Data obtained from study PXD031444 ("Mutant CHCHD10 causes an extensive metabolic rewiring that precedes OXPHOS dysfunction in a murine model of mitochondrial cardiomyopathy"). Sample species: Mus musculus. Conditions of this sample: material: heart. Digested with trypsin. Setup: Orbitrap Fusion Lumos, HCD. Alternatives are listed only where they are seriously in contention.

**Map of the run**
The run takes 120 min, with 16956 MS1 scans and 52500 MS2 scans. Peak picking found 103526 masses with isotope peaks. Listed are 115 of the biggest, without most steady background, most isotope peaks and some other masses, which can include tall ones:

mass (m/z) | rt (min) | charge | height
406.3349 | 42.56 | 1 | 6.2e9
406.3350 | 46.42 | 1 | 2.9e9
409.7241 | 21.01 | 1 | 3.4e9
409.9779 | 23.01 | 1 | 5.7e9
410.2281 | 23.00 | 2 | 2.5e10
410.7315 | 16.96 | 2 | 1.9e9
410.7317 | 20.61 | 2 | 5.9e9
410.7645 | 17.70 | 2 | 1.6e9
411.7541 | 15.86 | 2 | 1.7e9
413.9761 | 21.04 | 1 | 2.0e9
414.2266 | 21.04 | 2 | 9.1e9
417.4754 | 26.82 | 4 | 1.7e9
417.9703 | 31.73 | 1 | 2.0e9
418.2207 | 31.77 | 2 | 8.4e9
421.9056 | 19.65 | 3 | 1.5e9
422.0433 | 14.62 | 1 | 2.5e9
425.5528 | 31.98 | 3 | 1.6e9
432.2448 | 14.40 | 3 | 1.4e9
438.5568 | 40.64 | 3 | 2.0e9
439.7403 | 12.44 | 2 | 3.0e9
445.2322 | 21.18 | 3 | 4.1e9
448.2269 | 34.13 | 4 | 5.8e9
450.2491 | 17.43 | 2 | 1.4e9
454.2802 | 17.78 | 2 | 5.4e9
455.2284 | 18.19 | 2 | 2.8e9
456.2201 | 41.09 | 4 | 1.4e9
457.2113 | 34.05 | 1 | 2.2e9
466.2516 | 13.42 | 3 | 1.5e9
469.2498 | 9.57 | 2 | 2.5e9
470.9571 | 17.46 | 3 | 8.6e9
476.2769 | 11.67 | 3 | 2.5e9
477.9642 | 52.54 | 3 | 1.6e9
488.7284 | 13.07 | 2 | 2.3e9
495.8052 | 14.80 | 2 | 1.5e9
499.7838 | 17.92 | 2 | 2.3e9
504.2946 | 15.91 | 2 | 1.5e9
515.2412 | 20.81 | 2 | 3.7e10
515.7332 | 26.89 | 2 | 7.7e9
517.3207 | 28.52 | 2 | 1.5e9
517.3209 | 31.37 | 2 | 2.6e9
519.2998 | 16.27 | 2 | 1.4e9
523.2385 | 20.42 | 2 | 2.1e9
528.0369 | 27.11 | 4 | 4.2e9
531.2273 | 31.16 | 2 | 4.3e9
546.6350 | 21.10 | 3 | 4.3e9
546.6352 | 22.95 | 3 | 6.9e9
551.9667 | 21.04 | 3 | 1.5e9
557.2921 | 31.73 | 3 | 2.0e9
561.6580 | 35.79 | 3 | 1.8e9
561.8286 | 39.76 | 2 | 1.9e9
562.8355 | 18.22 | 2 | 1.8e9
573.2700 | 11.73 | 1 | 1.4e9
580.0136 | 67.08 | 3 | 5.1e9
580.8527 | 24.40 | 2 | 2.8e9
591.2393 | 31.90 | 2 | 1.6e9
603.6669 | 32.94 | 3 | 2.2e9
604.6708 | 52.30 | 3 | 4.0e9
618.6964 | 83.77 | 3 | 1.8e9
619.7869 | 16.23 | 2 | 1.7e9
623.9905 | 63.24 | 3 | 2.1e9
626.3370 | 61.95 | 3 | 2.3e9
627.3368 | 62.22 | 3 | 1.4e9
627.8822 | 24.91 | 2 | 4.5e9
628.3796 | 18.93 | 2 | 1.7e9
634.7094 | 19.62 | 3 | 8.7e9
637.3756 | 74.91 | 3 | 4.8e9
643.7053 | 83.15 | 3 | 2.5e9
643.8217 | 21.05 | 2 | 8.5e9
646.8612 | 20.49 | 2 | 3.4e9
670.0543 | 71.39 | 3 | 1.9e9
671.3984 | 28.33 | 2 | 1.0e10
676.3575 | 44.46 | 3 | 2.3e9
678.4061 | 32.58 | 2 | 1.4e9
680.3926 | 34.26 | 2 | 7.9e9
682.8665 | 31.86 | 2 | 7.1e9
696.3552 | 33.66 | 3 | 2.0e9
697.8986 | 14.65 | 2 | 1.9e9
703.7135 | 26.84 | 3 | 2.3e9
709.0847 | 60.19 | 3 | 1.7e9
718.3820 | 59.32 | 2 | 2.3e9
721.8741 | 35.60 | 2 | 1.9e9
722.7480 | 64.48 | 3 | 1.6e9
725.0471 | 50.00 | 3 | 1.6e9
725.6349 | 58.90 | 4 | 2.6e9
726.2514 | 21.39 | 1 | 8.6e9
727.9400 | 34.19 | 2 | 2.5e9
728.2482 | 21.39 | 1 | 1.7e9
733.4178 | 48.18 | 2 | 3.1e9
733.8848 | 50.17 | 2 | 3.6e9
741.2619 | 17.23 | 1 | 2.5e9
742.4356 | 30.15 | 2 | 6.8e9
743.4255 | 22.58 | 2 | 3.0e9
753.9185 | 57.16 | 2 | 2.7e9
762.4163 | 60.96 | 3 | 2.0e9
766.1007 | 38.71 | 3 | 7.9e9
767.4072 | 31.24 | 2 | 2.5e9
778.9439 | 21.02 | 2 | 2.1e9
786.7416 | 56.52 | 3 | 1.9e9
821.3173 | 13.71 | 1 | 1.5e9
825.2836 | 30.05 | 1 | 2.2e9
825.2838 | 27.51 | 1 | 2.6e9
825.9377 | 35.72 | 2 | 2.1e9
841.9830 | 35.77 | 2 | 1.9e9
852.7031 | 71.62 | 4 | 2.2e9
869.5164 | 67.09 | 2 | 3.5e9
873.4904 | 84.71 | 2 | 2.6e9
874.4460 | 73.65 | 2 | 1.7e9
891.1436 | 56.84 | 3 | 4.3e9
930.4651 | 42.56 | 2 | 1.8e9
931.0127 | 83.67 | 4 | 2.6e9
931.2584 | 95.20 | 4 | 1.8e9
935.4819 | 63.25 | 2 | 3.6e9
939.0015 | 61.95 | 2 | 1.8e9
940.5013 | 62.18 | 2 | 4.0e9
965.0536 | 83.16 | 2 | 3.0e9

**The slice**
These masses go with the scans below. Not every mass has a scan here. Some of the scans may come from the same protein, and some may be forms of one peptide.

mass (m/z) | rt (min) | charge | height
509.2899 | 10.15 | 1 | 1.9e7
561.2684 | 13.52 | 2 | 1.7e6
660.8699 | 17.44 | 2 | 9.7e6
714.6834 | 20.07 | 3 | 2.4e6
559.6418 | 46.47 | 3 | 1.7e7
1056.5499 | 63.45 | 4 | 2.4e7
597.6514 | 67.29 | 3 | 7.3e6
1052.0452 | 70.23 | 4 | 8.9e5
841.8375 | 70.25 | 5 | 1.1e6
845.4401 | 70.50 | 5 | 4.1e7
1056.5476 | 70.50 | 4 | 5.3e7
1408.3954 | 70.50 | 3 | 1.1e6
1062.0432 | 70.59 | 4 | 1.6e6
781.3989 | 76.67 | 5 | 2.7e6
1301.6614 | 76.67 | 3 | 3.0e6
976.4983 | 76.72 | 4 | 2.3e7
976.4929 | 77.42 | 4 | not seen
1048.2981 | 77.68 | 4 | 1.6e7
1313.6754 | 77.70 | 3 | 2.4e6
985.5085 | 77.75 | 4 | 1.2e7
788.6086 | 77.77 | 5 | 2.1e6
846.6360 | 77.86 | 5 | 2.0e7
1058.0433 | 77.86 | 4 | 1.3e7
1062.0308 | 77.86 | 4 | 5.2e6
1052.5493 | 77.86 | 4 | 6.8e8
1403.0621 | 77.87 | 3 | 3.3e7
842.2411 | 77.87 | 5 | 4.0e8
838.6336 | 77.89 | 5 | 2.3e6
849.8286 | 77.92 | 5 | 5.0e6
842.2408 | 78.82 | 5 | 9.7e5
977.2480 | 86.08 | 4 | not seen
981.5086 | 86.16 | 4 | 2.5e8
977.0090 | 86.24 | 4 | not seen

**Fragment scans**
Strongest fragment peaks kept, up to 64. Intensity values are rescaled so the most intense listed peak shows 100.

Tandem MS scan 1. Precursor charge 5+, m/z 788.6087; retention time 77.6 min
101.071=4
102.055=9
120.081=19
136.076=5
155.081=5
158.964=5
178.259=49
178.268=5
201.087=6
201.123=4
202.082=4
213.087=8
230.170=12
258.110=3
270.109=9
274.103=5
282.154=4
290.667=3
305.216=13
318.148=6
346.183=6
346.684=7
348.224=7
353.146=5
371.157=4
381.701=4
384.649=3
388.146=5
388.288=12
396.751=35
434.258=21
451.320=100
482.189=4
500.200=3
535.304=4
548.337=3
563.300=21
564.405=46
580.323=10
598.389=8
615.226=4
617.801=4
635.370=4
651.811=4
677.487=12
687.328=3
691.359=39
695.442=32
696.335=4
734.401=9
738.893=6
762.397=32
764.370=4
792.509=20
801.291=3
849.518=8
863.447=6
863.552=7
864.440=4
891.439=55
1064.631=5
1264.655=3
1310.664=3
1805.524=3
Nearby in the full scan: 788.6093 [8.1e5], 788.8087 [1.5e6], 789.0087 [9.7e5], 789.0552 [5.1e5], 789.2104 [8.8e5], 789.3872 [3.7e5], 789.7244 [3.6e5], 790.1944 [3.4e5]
What it could be:
1. [TMTpro]-EEQAEPDGTEDADK[TMTpro]SAYLM[Oxidation]GLNSADLLK[TMTpro] (0.90)
Matched peaks:
mz,ion
101.071,immonium Q
102.055,immonium E
136.076,immonium Y
201.087,internal AE
202.082,internal NS
213.087,internal PD
258.110,internal EQ
270.109,internal PDG
274.103,internal DGT
305.216,tag ion
318.148,internal LM[Oxidation]G
371.157,internal PDGT
388.146,internal NSAD
434.258,b1
451.320,y1
500.200,internal PDGTE
535.304,a2
548.337,internal DK[TMTpro]
563.300,b2
564.405,y2
615.226,internal PDGTED
635.370,internal DK[TMTpro]S
677.487,y3
691.359,b3
734.401,a4
762.397,b4
792.509,y4
863.447,a5
863.552,y5
891.439,b5
1064.631,y7

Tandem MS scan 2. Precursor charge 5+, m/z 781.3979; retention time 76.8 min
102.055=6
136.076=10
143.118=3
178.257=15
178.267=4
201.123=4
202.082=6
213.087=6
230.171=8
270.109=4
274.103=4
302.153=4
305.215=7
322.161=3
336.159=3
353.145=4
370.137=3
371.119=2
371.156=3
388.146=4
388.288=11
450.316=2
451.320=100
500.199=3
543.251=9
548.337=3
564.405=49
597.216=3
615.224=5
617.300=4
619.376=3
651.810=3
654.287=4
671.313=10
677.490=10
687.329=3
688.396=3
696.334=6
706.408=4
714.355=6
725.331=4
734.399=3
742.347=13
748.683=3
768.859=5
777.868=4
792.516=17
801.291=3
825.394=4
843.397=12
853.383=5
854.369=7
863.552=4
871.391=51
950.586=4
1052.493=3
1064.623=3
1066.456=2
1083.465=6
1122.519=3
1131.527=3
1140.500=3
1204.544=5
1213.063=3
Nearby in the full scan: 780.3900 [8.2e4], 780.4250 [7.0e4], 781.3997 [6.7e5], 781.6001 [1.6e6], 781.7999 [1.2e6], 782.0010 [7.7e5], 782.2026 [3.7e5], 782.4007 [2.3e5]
Relative to scan 1, this peptide measures about 36.05 Da lighter. Recurring here: that scan's y1, y2, y3, y4, y5 and y7.
What it could be:
1. QREEQAEPDGTEDADK[TMTpro]SAYLMGLNSADLLK[TMTpro] (0.99)
Matched peaks:
mz,ion
102.055,immonium E
136.076,immonium Y
202.082,internal NS
213.087,internal PD
270.109,internal PDG
274.103,internal DGT
302.153,internal LMG
305.215,tag ion
336.159,b5(2+)
371.156,internal PDGT
388.146,internal NSAD
451.320,y1
500.199,internal PDGTE
543.251,b4
548.337,internal DK[TMTpro]
564.405,y2
615.224,internal PDGTED
619.376,internal ADK[TMTpro]
654.287,b5-NH3
671.313,b5
677.490,y3
706.408,internal ADK[TMTpro]S
714.355,a6
725.331,b6-NH3
734.399,internal DADK[TMTpro]
742.347,b6
792.516,y4
843.397,a7
853.383,b7-H2O
854.369,b7-NH3
863.552,y5
871.391,b7
950.586,y6
1052.493,b16(2+)
1064.623,y7
1066.456,b9-NH3
1083.465,b9
1122.519,b18-H2O(2+)
1131.527,b18(2+)
1140.500,b10
1204.544,b19-NH3(2+)
1213.063,b19(2+)

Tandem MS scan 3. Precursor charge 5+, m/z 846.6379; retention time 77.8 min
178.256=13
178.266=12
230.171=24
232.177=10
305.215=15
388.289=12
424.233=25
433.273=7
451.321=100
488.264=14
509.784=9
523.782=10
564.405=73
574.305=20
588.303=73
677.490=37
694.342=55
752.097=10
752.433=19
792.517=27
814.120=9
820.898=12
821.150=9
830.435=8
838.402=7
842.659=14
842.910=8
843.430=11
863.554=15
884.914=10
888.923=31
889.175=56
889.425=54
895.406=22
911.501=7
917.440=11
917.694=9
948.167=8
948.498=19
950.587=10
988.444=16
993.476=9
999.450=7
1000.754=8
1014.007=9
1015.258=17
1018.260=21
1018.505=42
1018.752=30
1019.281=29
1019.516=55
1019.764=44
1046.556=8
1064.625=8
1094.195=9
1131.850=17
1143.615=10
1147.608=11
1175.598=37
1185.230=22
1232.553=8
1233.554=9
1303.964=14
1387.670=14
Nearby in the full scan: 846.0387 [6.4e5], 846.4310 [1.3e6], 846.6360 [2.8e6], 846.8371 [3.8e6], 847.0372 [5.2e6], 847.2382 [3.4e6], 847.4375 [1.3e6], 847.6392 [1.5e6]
What it could be: no reliable match

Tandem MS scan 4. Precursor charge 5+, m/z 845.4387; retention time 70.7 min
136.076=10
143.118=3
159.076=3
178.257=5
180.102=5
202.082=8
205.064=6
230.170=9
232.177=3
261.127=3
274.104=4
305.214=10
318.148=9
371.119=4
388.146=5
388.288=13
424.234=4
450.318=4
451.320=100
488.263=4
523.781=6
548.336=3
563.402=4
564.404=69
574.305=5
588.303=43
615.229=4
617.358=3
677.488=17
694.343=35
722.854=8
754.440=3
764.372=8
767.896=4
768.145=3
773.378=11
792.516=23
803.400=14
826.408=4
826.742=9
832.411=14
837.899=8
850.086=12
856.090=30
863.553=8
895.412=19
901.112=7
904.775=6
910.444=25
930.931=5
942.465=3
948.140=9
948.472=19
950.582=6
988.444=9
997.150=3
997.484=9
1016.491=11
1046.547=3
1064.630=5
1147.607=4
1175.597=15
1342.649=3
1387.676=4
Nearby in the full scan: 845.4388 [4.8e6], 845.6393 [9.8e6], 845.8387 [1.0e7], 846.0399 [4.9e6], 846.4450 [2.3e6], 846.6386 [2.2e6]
Against scan 1, this peptide measures about 284.15 Da heavier. Recurring here: scan 1's y1, y2, y3, y4, y5 and y7. Moved by the same mass: that scan's b4 to 1046.547 (b6 here), b5 to 1175.597 (b7 here).
What it could be:
1. [TMTpro]-QREEQAEPDGTEDADK[TMTpro]SAYLM[Oxidation]GLNSADLLK[TMTpro] (0.99)
Matched peaks:
mz,ion
136.076,immonium Y
159.076,internal GT
202.082,internal NS
205.064,internal M[Oxidation]G
261.127,internal LM[Oxidation]
274.104,internal DGT
305.214,tag ion
318.148,internal LM[Oxidation]G
388.146,internal NSAD
424.234,b4(2+)
451.320,y1
488.263,b5(2+)
523.781,b6(2+)
548.336,internal DK[TMTpro]
564.404,y2
588.303,b7(2+)
615.229,internal PDGTED
677.488,y3
694.343,b9(2+)
722.854,b10(2+)
754.440,internal K[TMTpro]SAY
764.372,b11-H2O(2+)
773.378,b11(2+)
792.516,y4
803.400,b16(3+)
832.411,b17(3+)
837.899,b12(2+)
856.090,b18(3+)
863.553,y5
895.412,b13(2+)
910.444,b19(3+)
930.931,b14(2+)
948.140,b20(3+)
948.472,b20(3+) M+1
950.582,y6
988.444,b15(2+)
997.150,b21(3+)
997.484,b21(3+) M+1
1046.547,b6
1064.630,y7
1147.607,a7
1175.597,b7
1387.676,b9

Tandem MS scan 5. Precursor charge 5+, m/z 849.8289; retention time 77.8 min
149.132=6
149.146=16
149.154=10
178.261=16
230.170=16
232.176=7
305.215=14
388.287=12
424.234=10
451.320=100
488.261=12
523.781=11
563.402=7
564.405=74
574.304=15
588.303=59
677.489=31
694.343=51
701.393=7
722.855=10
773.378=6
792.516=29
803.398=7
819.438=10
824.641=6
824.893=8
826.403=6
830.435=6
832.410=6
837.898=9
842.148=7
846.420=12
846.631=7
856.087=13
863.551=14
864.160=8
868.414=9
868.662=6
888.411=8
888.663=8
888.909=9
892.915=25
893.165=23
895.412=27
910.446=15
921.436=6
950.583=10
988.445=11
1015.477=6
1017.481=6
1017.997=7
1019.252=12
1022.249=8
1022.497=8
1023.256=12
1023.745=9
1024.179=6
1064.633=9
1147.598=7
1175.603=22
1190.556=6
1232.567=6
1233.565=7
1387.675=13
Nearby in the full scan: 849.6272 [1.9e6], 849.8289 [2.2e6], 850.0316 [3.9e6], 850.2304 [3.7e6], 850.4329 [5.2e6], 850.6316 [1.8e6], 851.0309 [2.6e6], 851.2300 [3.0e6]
What it could be: no peptide assigned

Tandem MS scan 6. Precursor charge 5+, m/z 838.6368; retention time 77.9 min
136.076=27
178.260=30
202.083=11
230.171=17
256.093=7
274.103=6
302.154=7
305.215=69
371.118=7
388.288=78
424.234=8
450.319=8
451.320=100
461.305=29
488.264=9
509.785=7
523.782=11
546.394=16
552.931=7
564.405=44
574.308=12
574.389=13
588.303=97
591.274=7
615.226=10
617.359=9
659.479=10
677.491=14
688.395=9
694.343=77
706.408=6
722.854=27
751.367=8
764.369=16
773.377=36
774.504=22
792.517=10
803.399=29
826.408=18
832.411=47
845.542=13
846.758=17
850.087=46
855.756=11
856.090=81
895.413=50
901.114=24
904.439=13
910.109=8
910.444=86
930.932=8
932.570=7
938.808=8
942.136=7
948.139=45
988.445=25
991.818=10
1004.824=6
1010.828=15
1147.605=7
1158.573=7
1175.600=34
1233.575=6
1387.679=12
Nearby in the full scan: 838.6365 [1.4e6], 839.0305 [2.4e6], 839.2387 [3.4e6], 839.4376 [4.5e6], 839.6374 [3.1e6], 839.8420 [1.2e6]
Relative to scan 2, this peptide measures about 286.19 Da heavier. The peaks in common include scan 2's y1, y2 and y3.
What it could be:
1. [TMTpro]-QREEQAEPDGTEDADK[TMTpro]SAYLMGLNSAD[Dehydrated]LLK[TMTpro] (0.85)
Matched peaks:
mz,ion
136.076,immonium Y
202.083,internal NS
256.093,internal SAD[Dehydrated]
274.103,internal DGT
302.154,internal LMG
305.215,tag ion
424.234,b4(2+)
451.320,y1
488.264,b5(2+)
523.782,b6(2+)
546.394,y2-H2O
564.405,y2
588.303,b7(2+)
615.226,internal PDGTED
659.479,y3-H2O
677.491,y3
694.343,b9(2+)
706.408,internal ADK[TMTpro]S
722.854,b10(2+)
764.369,b11-H2O(2+)
773.377,b11(2+)
774.504,y4
803.399,b16(3+)
832.411,b17(3+)
845.542,y5
856.090,b18(3+)
895.413,b13(2+)
910.444,b19(3+)
930.932,b14(2+)
932.570,y6
948.139,b20(3+)
988.445,b15(2+)
991.818,b21(3+)
1010.828,b22(3+)
1147.605,a7
1158.573,b7-NH3
1175.600,b7
1387.679,b9

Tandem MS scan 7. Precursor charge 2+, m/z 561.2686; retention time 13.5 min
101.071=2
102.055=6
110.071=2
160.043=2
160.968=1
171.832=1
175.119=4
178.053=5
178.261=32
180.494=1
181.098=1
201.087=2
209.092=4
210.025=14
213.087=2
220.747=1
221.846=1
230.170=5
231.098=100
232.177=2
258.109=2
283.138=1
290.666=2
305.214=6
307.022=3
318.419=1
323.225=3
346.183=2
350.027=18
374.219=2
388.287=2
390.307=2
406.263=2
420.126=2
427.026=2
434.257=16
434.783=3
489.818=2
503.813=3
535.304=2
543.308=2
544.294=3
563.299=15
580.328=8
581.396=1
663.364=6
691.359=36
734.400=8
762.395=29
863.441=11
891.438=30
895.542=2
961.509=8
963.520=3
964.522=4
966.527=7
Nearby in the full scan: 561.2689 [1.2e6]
Relative to scan 1, the neutral mass is about 2817.48 Da lighter. Shared peaks include that scan's b1, b2, b3, b4 and b5.
What it could be:
1. [TMTpro]-EEQAEPD (0.90)
Matched peaks:
mz,ion
101.071,immonium Q
102.055,immonium E
201.087,internal AE
213.087,y2-H2O
231.098,y2
258.109,internal EQ
305.214,tag ion
406.263,a1
434.257,b1
535.304,a2
563.299,b2
663.364,a3
691.359,b3
734.400,a4
762.395,b4
863.441,a5
891.438,b5

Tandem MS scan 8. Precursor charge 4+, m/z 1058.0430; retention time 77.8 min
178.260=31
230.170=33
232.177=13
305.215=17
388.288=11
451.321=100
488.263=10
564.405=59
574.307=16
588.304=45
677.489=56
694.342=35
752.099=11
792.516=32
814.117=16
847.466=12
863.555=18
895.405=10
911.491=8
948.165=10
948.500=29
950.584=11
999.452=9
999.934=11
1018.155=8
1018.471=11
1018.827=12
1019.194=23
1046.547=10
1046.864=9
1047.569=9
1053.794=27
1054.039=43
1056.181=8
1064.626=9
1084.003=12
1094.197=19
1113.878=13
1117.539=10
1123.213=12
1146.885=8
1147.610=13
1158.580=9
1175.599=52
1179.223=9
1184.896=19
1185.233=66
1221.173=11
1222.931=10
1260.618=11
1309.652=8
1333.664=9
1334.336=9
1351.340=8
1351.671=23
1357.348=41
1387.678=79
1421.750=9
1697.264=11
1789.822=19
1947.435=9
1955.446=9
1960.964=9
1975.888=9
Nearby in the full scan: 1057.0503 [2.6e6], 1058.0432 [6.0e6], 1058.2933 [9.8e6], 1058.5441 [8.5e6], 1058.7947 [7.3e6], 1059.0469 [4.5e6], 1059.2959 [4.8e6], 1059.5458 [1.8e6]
What it could be: none found

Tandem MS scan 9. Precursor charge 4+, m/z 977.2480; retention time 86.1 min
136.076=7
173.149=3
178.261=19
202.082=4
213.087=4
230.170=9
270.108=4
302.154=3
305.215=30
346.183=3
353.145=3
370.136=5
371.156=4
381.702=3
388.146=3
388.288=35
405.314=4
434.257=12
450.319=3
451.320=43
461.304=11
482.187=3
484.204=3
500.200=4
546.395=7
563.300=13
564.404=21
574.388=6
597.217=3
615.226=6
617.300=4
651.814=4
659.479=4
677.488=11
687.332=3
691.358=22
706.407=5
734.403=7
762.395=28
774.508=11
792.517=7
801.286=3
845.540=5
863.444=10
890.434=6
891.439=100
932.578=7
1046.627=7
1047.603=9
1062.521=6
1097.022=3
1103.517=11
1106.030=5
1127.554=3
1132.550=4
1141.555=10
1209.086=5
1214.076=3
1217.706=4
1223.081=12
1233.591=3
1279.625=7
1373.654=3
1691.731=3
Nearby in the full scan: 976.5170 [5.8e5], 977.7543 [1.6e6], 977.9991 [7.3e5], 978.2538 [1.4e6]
Compared with scan 2, the neutral mass is about 3.01 Da heavier. Shared peaks include scan 2's y1, y2, y3 and y4.
What it could be:
1. [TMTpro]-EEQAEPDGTEDADK[TMTpro]SAYLMGLN[Ammonia-loss]SADLLK[TMTpro] (0.70)
Matched peaks:
mz,ion
136.076,immonium Y
213.087,internal PD
270.108,internal PDG
302.154,internal LMG
305.215,tag ion
371.156,internal PDGT
434.257,b1
451.320,y1
500.200,internal PDGTE
546.395,y2-H2O
563.300,b2
564.404,y2
615.226,internal PDGTED
659.479,y3-H2O
677.488,y3
691.358,b3
706.407,internal ADK[TMTpro]S
734.403,a4
762.395,b4
774.508,y4-H2O
792.517,y4
845.540,y5-H2O
863.444,a5
891.439,b5
932.578,y6-H2O
1047.603,y7
1062.521,b14(2+)
1097.022,b15-H2O(2+)
1103.517,b7
1106.030,b15(2+)
1132.550,b16-H2O(2+)
1141.555,b16(2+)
1214.076,b17-H2O(2+)
1217.706,y9
1223.081,b17(2+)
1279.625,b18(2+)
1373.654,b20(2+)
1691.731,b13

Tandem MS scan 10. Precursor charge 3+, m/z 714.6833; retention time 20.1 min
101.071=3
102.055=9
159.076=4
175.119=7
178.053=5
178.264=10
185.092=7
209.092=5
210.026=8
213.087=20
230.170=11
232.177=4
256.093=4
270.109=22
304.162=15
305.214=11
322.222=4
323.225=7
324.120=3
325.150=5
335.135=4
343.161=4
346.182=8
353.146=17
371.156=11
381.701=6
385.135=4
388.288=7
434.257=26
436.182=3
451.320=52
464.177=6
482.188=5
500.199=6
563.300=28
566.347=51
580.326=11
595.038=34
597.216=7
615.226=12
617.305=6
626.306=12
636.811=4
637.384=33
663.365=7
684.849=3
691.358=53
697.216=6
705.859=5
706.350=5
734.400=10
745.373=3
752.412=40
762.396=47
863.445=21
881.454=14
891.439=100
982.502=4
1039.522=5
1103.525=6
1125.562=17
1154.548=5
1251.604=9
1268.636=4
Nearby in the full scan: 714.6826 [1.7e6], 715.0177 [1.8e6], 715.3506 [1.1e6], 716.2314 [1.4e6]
Relative to scan 7, the neutral mass is about 1020.51 Da heavier. The peaks in common include that scan's b1, b2, b3, b4 and b5. Shifted by that mass: scan 7's y2 to 1251.604 (y9 here).
What it could be:
1. [TMTpro]-EEQAEPDGTEDADK[TMTpro] (0.99)
Matched peaks:
mz,ion
101.071,immonium Q
102.055,immonium E
159.076,internal GT
185.092,internal PD-CO
213.087,internal PD
270.109,internal PDG
305.214,tag ion
371.156,internal PDGT
434.257,b1
451.320,y1
500.199,internal PDGTE
563.300,b2
566.347,y2
615.226,internal PDGTED
617.305,y9-H2O(2+)
626.306,y9(2+)
637.384,y3
663.365,a3
691.358,b3
734.400,y4-H2O
745.373,b4-NH3
752.412,y4
762.396,b4
863.445,y5-H2O
881.454,y5
891.439,b5
982.502,y6
1039.522,y7
1103.525,b7
1154.548,y8
1251.604,y9

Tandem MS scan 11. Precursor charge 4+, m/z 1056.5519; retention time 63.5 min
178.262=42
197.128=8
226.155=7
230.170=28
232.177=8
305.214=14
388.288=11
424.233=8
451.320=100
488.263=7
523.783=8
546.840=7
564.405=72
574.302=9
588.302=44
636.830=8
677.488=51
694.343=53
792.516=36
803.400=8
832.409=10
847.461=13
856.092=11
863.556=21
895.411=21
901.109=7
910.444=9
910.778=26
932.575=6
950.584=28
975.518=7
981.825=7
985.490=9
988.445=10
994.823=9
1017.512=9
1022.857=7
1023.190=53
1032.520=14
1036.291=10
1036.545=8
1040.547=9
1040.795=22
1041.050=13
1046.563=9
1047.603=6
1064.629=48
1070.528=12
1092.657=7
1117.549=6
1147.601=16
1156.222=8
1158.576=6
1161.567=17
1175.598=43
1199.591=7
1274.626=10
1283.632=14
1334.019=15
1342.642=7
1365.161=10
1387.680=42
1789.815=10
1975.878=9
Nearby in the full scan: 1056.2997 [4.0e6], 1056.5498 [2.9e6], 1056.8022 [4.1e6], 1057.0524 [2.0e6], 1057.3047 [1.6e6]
Same neutral mass as scan 4, at another charge, but 7 min earlier. The peaks in common include that scan's b19(3+), y1, y2, y3, y4, y5, y6 and y7.
What it could be:
1. [TMTpro]-QREEQAEPDGTEDADK[TMTpro]SAYLM[Oxidation]GLNSADLLK[TMTpro] (0.99)
Matched peaks:
mz,ion
305.214,tag ion
424.233,b4(2+)
451.320,y1
488.263,b5(2+)
523.783,b6(2+)
564.405,y2
588.302,b7(2+)
636.830,b8(2+)
677.488,y3
694.343,b9(2+)
792.516,y4
803.400,b16(3+)
832.409,b17(3+)
847.461,b4
856.092,b18(3+)
863.556,y5
895.411,b13(2+)
910.444,b19(3+)
910.778,b19(3+) M+1
932.575,y6-H2O
950.584,y6
975.518,b5
988.445,b15(2+)
1040.547,p-CH4SO(4+)
1040.795,p-CH4SO(4+) M+1
1041.050,p-CH4SO(4+) M+2
1046.563,b6
1047.603,y7-NH3
1064.629,y7
1147.601,a7
1158.576,b7-NH3
1175.598,b7
1274.626,b18-H2O(2+)
1283.632,b18(2+)
1365.161,b19(2+)
1387.680,b9
1789.815,b13
1975.878,b15

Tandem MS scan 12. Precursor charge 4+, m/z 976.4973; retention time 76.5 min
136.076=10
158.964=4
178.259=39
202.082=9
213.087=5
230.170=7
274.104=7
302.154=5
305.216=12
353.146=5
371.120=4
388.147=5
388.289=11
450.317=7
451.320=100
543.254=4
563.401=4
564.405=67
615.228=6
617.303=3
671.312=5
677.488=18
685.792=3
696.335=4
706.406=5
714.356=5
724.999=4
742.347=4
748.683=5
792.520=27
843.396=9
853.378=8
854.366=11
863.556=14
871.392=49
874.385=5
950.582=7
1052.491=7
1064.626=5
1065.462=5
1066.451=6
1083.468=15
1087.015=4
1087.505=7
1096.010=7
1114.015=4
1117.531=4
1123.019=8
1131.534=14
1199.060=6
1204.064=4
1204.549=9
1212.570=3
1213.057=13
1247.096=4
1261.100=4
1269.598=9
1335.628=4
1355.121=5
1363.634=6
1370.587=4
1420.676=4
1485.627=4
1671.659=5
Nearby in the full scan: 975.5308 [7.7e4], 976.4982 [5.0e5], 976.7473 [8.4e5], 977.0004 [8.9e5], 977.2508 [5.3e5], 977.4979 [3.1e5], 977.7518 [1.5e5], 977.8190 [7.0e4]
Same neutral mass as scan 2, at another charge and at about the same time. Shared peaks include that scan's b19(2+), y1, y2, y3, y4, y5, y6 and y7.
What it could be:
1. QREEQAEPDGTEDADK[TMTpro]SAYLMGLNSADLLK[TMTpro] (0.99)
Matched peaks:
mz,ion
136.076,immonium Y
202.082,internal NS
213.087,internal PD
274.104,internal DGT
302.154,internal LMG
305.216,tag ion
388.147,internal NSAD
451.320,y1
543.254,b4
564.405,y2
615.228,internal PDGTED
671.312,b5
677.488,y3
685.792,b12(2+)
706.406,internal ADK[TMTpro]S
714.356,a6
742.347,b6
792.520,y4
843.396,a7
853.378,b7-H2O
854.366,b7-NH3
863.556,y5
871.392,b7
950.582,y6
1052.491,b16(2+)
1064.626,y7
1065.462,b9-H2O
1066.451,b9-NH3
1083.468,b9
1087.015,b17-H2O(2+)
1087.505,b17-NH3(2+)
1096.010,b17(2+)
1123.019,b18-NH3(2+)
1131.534,b18(2+)
1204.064,b19-H2O(2+)
1204.549,b19-NH3(2+)
1213.057,b19(2+)
1261.100,b20-NH3(2+)
1269.598,b20(2+)
1355.121,b22-NH3(2+)
1363.634,b22(2+)
1370.587,b12
1485.627,b13
1671.659,b15

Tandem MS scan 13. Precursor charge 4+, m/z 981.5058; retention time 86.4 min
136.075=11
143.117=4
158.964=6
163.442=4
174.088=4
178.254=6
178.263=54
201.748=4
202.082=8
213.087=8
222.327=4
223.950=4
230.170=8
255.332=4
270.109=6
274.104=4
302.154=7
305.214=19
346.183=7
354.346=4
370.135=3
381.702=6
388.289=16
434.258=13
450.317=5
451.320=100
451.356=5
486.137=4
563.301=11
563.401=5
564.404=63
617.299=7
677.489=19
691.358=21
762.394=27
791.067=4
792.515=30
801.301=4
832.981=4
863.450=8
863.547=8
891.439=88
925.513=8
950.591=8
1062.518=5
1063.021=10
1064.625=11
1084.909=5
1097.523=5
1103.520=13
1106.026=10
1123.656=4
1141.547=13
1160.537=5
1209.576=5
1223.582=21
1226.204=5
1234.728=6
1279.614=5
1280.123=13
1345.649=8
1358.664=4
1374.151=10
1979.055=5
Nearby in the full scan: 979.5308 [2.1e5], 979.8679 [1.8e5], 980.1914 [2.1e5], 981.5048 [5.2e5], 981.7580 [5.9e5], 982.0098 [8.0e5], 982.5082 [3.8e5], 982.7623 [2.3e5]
Against scan 1, the neutral mass is about 16.01 Da lighter. The peaks in common include scan 1's b4, b5, y1, y2, y3, y4, y5 and y7.
What it could be:
1. [TMTpro]-EEQAEPDGTEDADK[TMTpro]SAYLMGLNSADLLK[TMTpro] (0.99)
Matched peaks:
mz,ion
136.075,immonium Y
174.088,internal NS-CO
202.082,internal NS
213.087,internal PD
270.109,internal PDG
274.104,internal DGT
302.154,internal LMG
305.214,tag ion
434.258,b1
451.320,y1
563.301,b2
564.404,y2
677.489,y3
691.358,b3
762.394,b4
792.515,y4
863.547,y5
891.439,b5
950.591,y6
1062.518,b14(2+)
1063.021,b14(2+) M+1
1064.625,y7
1097.523,b15-NH3(2+)
1103.520,b7
1106.026,b15(2+)
1141.547,b16(2+)
1160.537,b8
1234.728,y9
1279.614,b18(2+)
1280.123,b18(2+) M+1

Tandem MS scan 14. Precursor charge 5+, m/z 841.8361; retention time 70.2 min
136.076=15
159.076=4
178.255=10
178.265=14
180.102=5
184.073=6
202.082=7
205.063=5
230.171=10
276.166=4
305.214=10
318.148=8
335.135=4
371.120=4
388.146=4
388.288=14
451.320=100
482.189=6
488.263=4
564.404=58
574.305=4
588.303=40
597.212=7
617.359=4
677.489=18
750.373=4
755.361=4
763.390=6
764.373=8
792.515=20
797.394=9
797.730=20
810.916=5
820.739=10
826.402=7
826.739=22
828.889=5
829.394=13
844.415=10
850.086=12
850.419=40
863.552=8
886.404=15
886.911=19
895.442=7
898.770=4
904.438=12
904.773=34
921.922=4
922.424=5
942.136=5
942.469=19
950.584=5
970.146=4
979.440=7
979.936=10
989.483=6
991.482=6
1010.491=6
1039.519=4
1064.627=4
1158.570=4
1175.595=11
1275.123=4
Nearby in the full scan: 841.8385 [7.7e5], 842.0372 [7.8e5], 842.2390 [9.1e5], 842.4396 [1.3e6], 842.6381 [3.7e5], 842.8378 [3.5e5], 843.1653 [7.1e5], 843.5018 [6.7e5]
What it could be:
1. [TMTpro]-QREEQAEPD[Dehydrated]GTEDADK[TMTpro]SAYLM[Oxidation]GLNSADLLK[TMTpro] (0.45)
2. [TMTpro]-QREEQAEPDGT[Dehydrated]EDADK[TMTpro]SAYLM[Oxidation]GLNSADLLK[TMTpro] (0.35)
Localization is not certain.
Matched peaks for the first candidate:
mz,ion
136.076,immonium Y
159.076,internal GT
184.073,internal NS-H2O
202.082,internal NS
205.063,internal M[Oxidation]G
305.214,tag ion
318.148,internal LM[Oxidation]G
388.146,internal NSAD
451.320,y1
482.189,internal PD[Dehydrated]GTE
488.263,b5(2+)
564.404,y2
588.303,b7(2+)
597.212,internal PD[Dehydrated]GTED
677.489,y3
755.361,b11-H2O(2+)
764.373,b11(2+)
792.515,y4
797.394,b16(3+)
797.730,b16(3+) M+1
826.402,b17(3+)
828.889,b12(2+)
850.086,b18(3+)
863.552,y5
886.404,b13(2+)
886.911,b13(2+) M+1
904.438,b19(3+)
904.773,b19(3+) M+1
921.922,b14(2+)
922.424,b14(2+) M+1
942.136,b20(3+)
950.584,y6
979.440,b15(2+)
979.936,b15(2+) M+1
1064.627,y7
1158.570,b7-NH3
1175.595,b7

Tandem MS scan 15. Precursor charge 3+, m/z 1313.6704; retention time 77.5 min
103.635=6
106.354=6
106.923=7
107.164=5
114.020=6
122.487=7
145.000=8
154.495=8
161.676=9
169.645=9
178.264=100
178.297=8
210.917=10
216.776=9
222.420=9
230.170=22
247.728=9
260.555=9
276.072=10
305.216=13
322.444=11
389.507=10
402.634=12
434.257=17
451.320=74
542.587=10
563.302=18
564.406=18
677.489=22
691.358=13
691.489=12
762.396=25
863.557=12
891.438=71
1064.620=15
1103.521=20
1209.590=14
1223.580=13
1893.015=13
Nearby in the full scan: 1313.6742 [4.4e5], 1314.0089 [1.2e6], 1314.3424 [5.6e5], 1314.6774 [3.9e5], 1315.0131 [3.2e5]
Same neutral mass as scan 1, in a different charge state and at about the same time. Shared peaks include that scan's b3, b4, b5, y1, y2, y3, y5 and y7.
What it could be:
1. [TMTpro]-EEQAEPDGTEDADK[TMTpro]SAYLM[Oxidation]GLNSADLLK[TMTpro] (0.90)
Matched peaks:
mz,ion
305.216,tag ion
434.257,b1
451.320,y1
563.302,b2
564.406,y2
677.489,y3
691.358,b3
762.396,b4
863.557,y5
891.438,b5
1064.620,y7
1103.521,b7

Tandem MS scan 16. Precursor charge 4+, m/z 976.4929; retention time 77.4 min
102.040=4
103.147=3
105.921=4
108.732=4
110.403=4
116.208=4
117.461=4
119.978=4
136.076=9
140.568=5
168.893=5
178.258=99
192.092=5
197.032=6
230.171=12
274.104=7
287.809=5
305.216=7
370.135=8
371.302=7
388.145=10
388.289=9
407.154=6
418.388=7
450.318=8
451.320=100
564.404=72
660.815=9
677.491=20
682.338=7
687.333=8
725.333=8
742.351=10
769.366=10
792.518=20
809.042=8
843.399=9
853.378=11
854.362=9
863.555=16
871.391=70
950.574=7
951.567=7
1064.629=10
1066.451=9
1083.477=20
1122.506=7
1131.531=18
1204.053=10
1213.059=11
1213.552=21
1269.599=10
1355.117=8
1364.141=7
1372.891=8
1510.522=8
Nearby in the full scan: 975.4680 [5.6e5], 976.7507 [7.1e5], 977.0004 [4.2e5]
The same neutral mass as scan 2, in a different charge state. Shared peaks include that scan's b19(2+), y1, y2, y3, y4, y5, y6 and y7.
What it could be:
1. QREEQAEPDGTEDADK[TMTpro]SAYLMGLNSADLLK[TMTpro] (0.90)
Matched peaks:
mz,ion
136.076,immonium Y
274.104,internal DGT
305.216,tag ion
388.145,internal NSAD
451.320,y1
564.404,y2
677.491,y3
725.333,b6-NH3
742.351,b6
792.518,y4
809.042,b19(3+)
843.399,a7
853.378,b7-H2O
854.362,b7-NH3
863.555,y5
871.391,b7
950.574,y6
1064.629,y7
1066.451,b9-NH3
1083.477,b9
1131.531,b18(2+)
1204.053,b19-H2O(2+)
1213.059,b19(2+)
1213.552,b19(2+) M+1
1269.599,b20(2+)
1355.117,b22-NH3(2+)

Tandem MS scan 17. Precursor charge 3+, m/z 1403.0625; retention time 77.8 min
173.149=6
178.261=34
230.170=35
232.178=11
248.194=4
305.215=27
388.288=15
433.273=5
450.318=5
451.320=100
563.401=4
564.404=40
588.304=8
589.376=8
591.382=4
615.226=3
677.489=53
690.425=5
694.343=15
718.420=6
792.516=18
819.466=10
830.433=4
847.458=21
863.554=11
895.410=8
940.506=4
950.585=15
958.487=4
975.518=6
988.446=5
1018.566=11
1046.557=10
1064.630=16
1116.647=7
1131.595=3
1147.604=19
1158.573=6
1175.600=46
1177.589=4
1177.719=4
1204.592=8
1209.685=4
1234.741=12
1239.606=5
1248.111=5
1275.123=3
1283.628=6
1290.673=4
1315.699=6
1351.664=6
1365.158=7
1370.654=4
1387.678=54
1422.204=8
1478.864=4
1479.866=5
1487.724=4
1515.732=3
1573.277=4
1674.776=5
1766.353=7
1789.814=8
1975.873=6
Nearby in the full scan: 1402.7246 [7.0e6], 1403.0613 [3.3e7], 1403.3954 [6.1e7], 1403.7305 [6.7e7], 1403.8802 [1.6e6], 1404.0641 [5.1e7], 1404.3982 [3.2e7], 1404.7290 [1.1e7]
Against scan 12, this peptide measures about 304.21 Da heavier. The peaks in common include scan 12's y1, y2, y3, y4, y5, y6 and y7. Moved by the same mass: that scan's b4 to 847.458, b5 to 975.518, b6 to 1046.557, b7 to 1175.600, b9 to 1387.678.
What it could be:
1. [TMTpro]-QREEQAEPDGTEDADK[TMTpro]SAYLMGLNSADLLK[TMTpro] (0.99)
Matched peaks:
mz,ion
305.215,tag ion
433.273,b1
451.320,y1
564.404,y2
588.304,b7(2+)
589.376,b2
591.382,internal K[TMTpro]SA
615.226,internal PDGTED
677.489,y3
690.425,a3
694.343,b9(2+)
718.420,b3
792.516,y4
819.466,a4
830.433,b4-NH3
847.458,b4
863.554,y5
895.410,b13(2+)
950.585,y6
958.487,b5-NH3
975.518,b5
988.446,b15(2+)
1018.566,a6
1046.557,b6
1064.630,y7
1116.647,y15(2+)
1147.604,a7
1158.573,b7-NH3
1175.600,b7
1177.719,y8
1204.592,b16(2+)
1209.685,y17(2+)
1234.741,y9
1239.606,b17-NH3(2+)
1248.111,b17(2+)
1275.123,b18-NH3(2+)
1283.628,b18(2+)
1365.158,b19(2+)
1370.654,b9-NH3
1387.678,b9
1478.864,y11
1479.866,y11 M+1
1515.732,b22(2+)
1674.776,b12
1789.814,b13
1975.873,b15

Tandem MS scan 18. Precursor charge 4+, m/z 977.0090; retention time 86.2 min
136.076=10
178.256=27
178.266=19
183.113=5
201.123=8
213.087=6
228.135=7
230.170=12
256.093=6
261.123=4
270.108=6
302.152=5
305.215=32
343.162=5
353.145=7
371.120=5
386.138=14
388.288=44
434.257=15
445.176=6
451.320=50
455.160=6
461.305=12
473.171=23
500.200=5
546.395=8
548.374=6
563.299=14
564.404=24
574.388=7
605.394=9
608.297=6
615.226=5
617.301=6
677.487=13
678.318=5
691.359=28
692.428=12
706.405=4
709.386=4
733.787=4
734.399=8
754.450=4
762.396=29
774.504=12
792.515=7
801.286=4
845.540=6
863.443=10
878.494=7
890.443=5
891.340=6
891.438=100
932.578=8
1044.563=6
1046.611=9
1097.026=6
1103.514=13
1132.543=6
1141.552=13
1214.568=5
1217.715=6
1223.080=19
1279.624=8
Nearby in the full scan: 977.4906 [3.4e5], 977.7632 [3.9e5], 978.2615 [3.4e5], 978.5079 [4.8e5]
Against scan 13, the neutral mass is about 17.99 Da lighter. Recurring here: scan 13's b4, b5, b7, b16(2+), b18(2+), y1, y2 and y3. Moved by the same mass: that scan's y5 to 845.540.
What it could be:
1. [TMTpro]-EEQAEPDGTEDADK[TMTpro]SAYLMGLNSAD[Dehydrated]LLK[TMTpro] (0.80)
2. [TMTpro]-EEQAEPDGTEDADK[TMTpro]SAYLMGLNS[Dehydrated]ADLLK[TMTpro] (0.05)
Localization is not certain.
Matched peaks for the first candidate:
mz,ion
136.076,immonium Y
213.087,internal PD
228.135,internal LN
256.093,internal SAD[Dehydrated]
270.108,internal PDG
302.152,internal LMG
305.215,tag ion
434.257,b1
451.320,y1
500.200,internal PDGTE
546.395,y2-H2O
563.299,b2
564.404,y2
615.226,internal PDGTED
677.487,y3
691.359,b3
706.405,internal ADK[TMTpro]S
734.399,a4
762.396,b4
774.504,y4
845.540,y5
863.443,a5
891.438,b5
932.578,y6
1046.611,y7
1097.026,b15-H2O(2+)
1103.514,b7
1132.543,b16-H2O(2+)
1141.552,b16(2+)
1214.568,b17-NH3(2+)
1223.080,b17(2+)
1279.624,b18(2+)

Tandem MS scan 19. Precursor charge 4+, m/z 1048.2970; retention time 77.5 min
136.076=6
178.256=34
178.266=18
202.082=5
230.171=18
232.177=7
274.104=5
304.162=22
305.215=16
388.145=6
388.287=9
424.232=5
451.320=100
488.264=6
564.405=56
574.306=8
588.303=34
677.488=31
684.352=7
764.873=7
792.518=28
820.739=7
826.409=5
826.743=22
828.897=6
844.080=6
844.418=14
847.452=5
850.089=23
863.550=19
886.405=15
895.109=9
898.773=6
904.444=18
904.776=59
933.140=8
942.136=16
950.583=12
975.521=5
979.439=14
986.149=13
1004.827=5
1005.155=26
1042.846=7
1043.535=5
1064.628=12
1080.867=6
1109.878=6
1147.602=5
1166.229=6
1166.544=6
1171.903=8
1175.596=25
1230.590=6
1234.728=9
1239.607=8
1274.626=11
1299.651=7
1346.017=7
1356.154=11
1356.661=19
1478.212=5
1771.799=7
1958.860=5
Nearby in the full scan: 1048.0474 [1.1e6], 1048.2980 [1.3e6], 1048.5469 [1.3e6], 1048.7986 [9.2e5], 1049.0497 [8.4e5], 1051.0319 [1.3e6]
What it could be: no peptide assigned

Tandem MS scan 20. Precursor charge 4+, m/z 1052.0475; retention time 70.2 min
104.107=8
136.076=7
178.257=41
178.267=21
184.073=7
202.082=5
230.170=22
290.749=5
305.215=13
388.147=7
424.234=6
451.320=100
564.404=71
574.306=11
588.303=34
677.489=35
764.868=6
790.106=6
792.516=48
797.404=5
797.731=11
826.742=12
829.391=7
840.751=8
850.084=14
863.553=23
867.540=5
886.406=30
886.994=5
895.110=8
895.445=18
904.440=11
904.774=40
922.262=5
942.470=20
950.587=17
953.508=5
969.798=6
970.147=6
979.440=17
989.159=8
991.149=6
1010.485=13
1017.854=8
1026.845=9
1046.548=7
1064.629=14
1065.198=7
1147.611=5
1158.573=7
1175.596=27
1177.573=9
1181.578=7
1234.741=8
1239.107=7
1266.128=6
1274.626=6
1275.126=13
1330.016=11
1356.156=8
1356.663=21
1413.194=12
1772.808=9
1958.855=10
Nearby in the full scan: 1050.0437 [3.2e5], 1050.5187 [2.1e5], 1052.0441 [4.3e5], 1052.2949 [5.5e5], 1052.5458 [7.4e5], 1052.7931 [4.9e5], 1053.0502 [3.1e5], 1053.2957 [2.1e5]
What it could be:
1. [TMTpro]-QREEQAEPD[Dehydrated]GTEDADK[TMTpro]SAYLM[Oxidation]GLNSADLLK[TMTpro] (0.25)
2. [TMTpro]-QREEQAEPDGTED[Dehydrated]ADK[TMTpro]SAYLM[Oxidation]GLNSADLLK[TMTpro] (0.25)
3. [TMTpro]-QREEQAEPDGT[Dehydrated]EDADK[TMTpro]SAYLM[Oxidation]GLNSADLLK[TMTpro] (0.20)
4. [TMTpro]-QREEQAEPDGTE[Dehydrated]DADK[TMTpro]SAYLM[Oxidation]GLNSADLLK[TMTpro] (0.15)
Localization is not certain.
Matched peaks for the first candidate:
mz,ion
136.076,immonium Y
184.073,internal NS-H2O
202.082,internal NS
305.215,tag ion
388.147,internal NSAD
424.234,b4(2+)
451.320,y1
564.404,y2
588.303,b7(2+)
677.489,y3
792.516,y4
850.084,b18(3+)
863.553,y5
886.406,b13(2+)
904.440,b19(3+)
950.587,y6
979.440,b15(2+)
991.149,b21(3+)
1046.548,b6
1064.629,y7
1147.611,a7
1158.573,b7-NH3
1175.596,b7
1234.741,y9
1239.107,b17(2+)
1274.626,b18(2+)
1275.126,b18(2+) M+1
1356.156,b19(2+)
1356.663,b19(2+) M+1

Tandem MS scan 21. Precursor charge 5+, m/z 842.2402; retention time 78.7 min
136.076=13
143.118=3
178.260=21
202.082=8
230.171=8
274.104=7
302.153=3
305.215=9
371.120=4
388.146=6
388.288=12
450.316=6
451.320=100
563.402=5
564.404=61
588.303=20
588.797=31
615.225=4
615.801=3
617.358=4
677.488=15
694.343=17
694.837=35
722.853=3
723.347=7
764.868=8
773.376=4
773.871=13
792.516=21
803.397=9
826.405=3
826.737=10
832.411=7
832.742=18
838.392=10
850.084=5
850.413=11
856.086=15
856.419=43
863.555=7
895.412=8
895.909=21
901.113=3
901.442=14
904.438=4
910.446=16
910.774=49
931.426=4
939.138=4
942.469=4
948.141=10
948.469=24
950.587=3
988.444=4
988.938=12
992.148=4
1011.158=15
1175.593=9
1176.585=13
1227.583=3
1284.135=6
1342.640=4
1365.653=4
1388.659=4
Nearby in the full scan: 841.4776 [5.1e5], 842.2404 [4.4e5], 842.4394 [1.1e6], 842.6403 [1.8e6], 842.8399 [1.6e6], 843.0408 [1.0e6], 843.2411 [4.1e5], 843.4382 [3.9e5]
The same neutral mass as scan 17, at another charge. The peaks in common include scan 17's b13(2+), b15(2+), y1, y2, y3, y4, y5 and y6.
What it could be:
1. [TMTpro]-QREEQAEPDGTEDADK[TMTpro]SAYLMGLNSADLLK[TMTpro] (0.99)
Matched peaks:
mz,ion
136.076,immonium Y
202.082,internal NS
274.104,internal DGT
302.153,internal LMG
305.215,tag ion
388.146,internal NSAD
451.320,y1
564.404,y2
588.303,b7(2+)
615.225,internal PDGTED
677.488,y3
694.343,b9(2+)
722.853,b10(2+)
764.868,b11-NH3(2+)
773.376,b11(2+)
792.516,y4
803.397,b16(3+)
832.411,b17(3+)
832.742,b17(3+) M+1
856.086,b18(3+)
856.419,b18(3+) M+1
863.555,y5
895.412,b13(2+)
910.446,b19(3+)
910.774,b19(3+) M+1
948.141,b20(3+)
948.469,b20(3+) M+1
950.587,y6
988.444,b15(2+)
1175.593,b7

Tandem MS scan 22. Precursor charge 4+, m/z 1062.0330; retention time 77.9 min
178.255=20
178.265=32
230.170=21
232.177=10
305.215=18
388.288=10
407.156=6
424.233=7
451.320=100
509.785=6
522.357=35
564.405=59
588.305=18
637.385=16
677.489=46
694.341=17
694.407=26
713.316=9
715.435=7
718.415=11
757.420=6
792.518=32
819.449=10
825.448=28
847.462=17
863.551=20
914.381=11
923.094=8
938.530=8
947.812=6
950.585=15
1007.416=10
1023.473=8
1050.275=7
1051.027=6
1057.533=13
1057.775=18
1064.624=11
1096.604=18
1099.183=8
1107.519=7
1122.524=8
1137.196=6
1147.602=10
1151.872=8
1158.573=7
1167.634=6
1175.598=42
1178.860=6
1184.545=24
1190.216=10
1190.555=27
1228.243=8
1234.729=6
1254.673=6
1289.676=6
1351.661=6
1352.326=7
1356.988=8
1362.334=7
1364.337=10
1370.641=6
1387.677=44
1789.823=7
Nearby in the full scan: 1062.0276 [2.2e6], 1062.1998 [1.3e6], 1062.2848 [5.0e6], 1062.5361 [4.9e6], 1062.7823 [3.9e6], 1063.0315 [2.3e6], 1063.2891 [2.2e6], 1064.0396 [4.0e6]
Against scan 17, this peptide measures about 37.94 Da heavier. Recurring here: scan 17's y1, y2, y3, y4, y5, y6, y7 and y9. Shifted by that mass, divided by the ion's charge: that scan's b13(2+) to 914.381, b15(2+) to 1007.416.
What it could be:
1. [TMTpro]-QREEQAEPDGTEDADK[TMTpro]SAYLMGLNSADLLK[TMTpro] with a calcium ion in place of two protons (+37.947 Da); the site is not settled (0.90)
Matched peaks:
mz,ion
305.215,tag ion
424.233,b4(2+)
451.320,y1
564.405,y2
588.305,b7(2+)
677.489,y3
694.341,b9(2+)
718.415,b3
792.518,y4
847.462,b4
863.551,y5
914.381,b13(2+)
923.094,b19(3+)
950.585,y6
1007.416,b15(2+)
1023.473,b22(3+)
1057.533,p-H2O(4+)
1057.775,p-NH3(4+)
1064.624,y7
1099.183,b24(3+)
1147.602,a7
1151.872,b26(3+)
1158.573,b7-NH3
1175.598,b7
1190.216,b27(3+)
1190.555,b27(3+) M+1
1234.729,y9
1370.641,b9-NH3
1387.677,b9

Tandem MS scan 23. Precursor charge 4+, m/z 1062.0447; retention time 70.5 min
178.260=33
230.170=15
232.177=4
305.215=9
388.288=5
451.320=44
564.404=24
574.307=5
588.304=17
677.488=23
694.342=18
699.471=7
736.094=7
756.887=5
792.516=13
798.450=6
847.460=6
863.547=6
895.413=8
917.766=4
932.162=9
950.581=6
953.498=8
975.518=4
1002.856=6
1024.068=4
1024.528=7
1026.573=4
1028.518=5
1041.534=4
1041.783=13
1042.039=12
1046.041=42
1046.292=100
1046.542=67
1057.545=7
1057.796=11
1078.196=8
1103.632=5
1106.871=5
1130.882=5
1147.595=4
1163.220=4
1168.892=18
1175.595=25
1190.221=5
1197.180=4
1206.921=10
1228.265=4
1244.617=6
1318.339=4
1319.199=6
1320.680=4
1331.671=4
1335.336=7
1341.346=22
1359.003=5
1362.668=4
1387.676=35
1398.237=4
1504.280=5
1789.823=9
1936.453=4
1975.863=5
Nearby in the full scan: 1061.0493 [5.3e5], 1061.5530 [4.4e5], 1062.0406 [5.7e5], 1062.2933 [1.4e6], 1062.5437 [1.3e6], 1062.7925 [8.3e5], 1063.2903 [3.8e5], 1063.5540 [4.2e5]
What it could be:
1. [TMTpro]-QREEQAEPDGTEDADK[TMTpro]SAYLM[Oxidation]GLNSADLLK[TMTpro] and a sodium ion in place of a proton (+21.982 Da), position not fixed by the fragments (0.40)
Matched peaks:
mz,ion
305.215,tag ion
451.320,y1
564.404,y2
588.304,b7(2+)
677.488,y3
694.342,b9(2+)
792.516,y4
847.460,b4
863.547,y5
895.413,b13(2+)
917.766,b19(3+)
950.581,y6
953.498,y21(3+)
975.518,b5
1046.041,p-CH4SO(4+)
1046.292,p-CH4SO(4+) M+1
1046.542,p-CH4SO(4+) M+2
1057.545,p-H2O(4+)
1057.796,p-NH3(4+)
1175.595,b7
1190.221,b27(3+)
1387.676,b9
1789.823,b13

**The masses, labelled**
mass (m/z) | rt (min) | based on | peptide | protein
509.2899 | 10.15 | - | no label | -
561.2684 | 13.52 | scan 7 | [TMTpro]-EEQAEPD | Myh6 (or a close relative)
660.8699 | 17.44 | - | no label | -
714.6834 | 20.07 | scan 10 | [TMTpro]-EEQAEPDGTEDADK[TMTpro] | Myh6
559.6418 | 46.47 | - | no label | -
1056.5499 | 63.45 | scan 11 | [TMTpro]-QREEQAEPDGTEDADK[TMTpro]SAYLM[Oxidation]GLNSADLLK[TMTpro] | Myh6
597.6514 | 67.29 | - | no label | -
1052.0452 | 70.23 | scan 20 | [TMTpro]-QREEQAEPD[Dehydrated]GTEDADK[TMTpro]SAYLM[Oxidation]GLNSADLLK[TMTpro] (site uncertain) | Myh6
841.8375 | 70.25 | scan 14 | [TMTpro]-QREEQAEPD[Dehydrated]GTEDADK[TMTpro]SAYLM[Oxidation]GLNSADLLK[TMTpro] (site uncertain) | Myh6
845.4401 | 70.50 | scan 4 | [TMTpro]-QREEQAEPDGTEDADK[TMTpro]SAYLM[Oxidation]GLNSADLLK[TMTpro] | Myh6
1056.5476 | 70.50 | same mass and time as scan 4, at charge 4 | [TMTpro]-QREEQAEPDGTEDADK[TMTpro]SAYLM[Oxidation]GLNSADLLK[TMTpro] | Myh6
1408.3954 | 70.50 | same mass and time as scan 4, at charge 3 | [TMTpro]-QREEQAEPDGTEDADK[TMTpro]SAYLM[Oxidation]GLNSADLLK[TMTpro] | Myh6
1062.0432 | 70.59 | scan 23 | [TMTpro]-QREEQAEPDGTEDADK[TMTpro]SAYLM[Oxidation]GLNSADLLK[TMTpro] + a sodium ion in place of a proton (+21.982 Da) (site open) (only a guess) | Myh6, if the peptide is right
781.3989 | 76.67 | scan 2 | QREEQAEPDGTEDADK[TMTpro]SAYLMGLNSADLLK[TMTpro] | Myh6
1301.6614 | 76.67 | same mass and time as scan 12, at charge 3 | QREEQAEPDGTEDADK[TMTpro]SAYLMGLNSADLLK[TMTpro] | Myh6
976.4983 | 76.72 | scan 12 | QREEQAEPDGTEDADK[TMTpro]SAYLMGLNSADLLK[TMTpro] | Myh6
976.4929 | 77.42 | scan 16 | QREEQAEPDGTEDADK[TMTpro]SAYLMGLNSADLLK[TMTpro] | Myh6
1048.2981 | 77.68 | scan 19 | no label | -
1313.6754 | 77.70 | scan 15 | [TMTpro]-EEQAEPDGTEDADK[TMTpro]SAYLM[Oxidation]GLNSADLLK[TMTpro] | Myh6
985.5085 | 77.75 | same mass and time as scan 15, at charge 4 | [TMTpro]-EEQAEPDGTEDADK[TMTpro]SAYLM[Oxidation]GLNSADLLK[TMTpro] | Myh6
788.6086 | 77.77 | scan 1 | [TMTpro]-EEQAEPDGTEDADK[TMTpro]SAYLM[Oxidation]GLNSADLLK[TMTpro] | Myh6
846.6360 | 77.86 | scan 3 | no label | -
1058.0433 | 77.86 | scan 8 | no label | -
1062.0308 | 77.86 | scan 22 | [TMTpro]-QREEQAEPDGTEDADK[TMTpro]SAYLMGLNSADLLK[TMTpro] + a calcium ion in place of two protons (+37.947 Da) (site open) | Myh6
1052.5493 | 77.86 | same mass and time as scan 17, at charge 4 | [TMTpro]-QREEQAEPDGTEDADK[TMTpro]SAYLMGLNSADLLK[TMTpro] | Myh6
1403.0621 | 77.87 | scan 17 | [TMTpro]-QREEQAEPDGTEDADK[TMTpro]SAYLMGLNSADLLK[TMTpro] | Myh6
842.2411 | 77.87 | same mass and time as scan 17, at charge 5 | [TMTpro]-QREEQAEPDGTEDADK[TMTpro]SAYLMGLNSADLLK[TMTpro] | Myh6
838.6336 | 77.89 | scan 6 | [TMTpro]-QREEQAEPDGTEDADK[TMTpro]SAYLMGLNSAD[Dehydrated]LLK[TMTpro] | Myh6
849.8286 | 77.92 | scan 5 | no label | -
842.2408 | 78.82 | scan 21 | [TMTpro]-QREEQAEPDGTEDADK[TMTpro]SAYLMGLNSADLLK[TMTpro] | Myh6
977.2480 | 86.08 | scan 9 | [TMTpro]-EEQAEPDGTEDADK[TMTpro]SAYLMGLN[Ammonia-loss]SADLLK[TMTpro] (uncertain) | Myh6, if the peptide is right
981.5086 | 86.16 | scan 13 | [TMTpro]-EEQAEPDGTEDADK[TMTpro]SAYLMGLNSADLLK[TMTpro] | Myh6
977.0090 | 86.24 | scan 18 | [TMTpro]-EEQAEPDGTEDADK[TMTpro]SAYLMGLNSAD[Dehydrated]LLK[TMTpro] (site uncertain) | Myh6

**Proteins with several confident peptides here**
- Scans 1, 2, 4, 6, 7, 10, 11, 12, 13, 14, 15, 16, 17, 18, 20, 21 and 22: 4 peptides of Myosin-6 (Myh6, Q02566). These scans cover residues 369-398 of its 1938 residues. 1 of the peptides could also come from a close relative. Scans 9 and 23 may belong here too.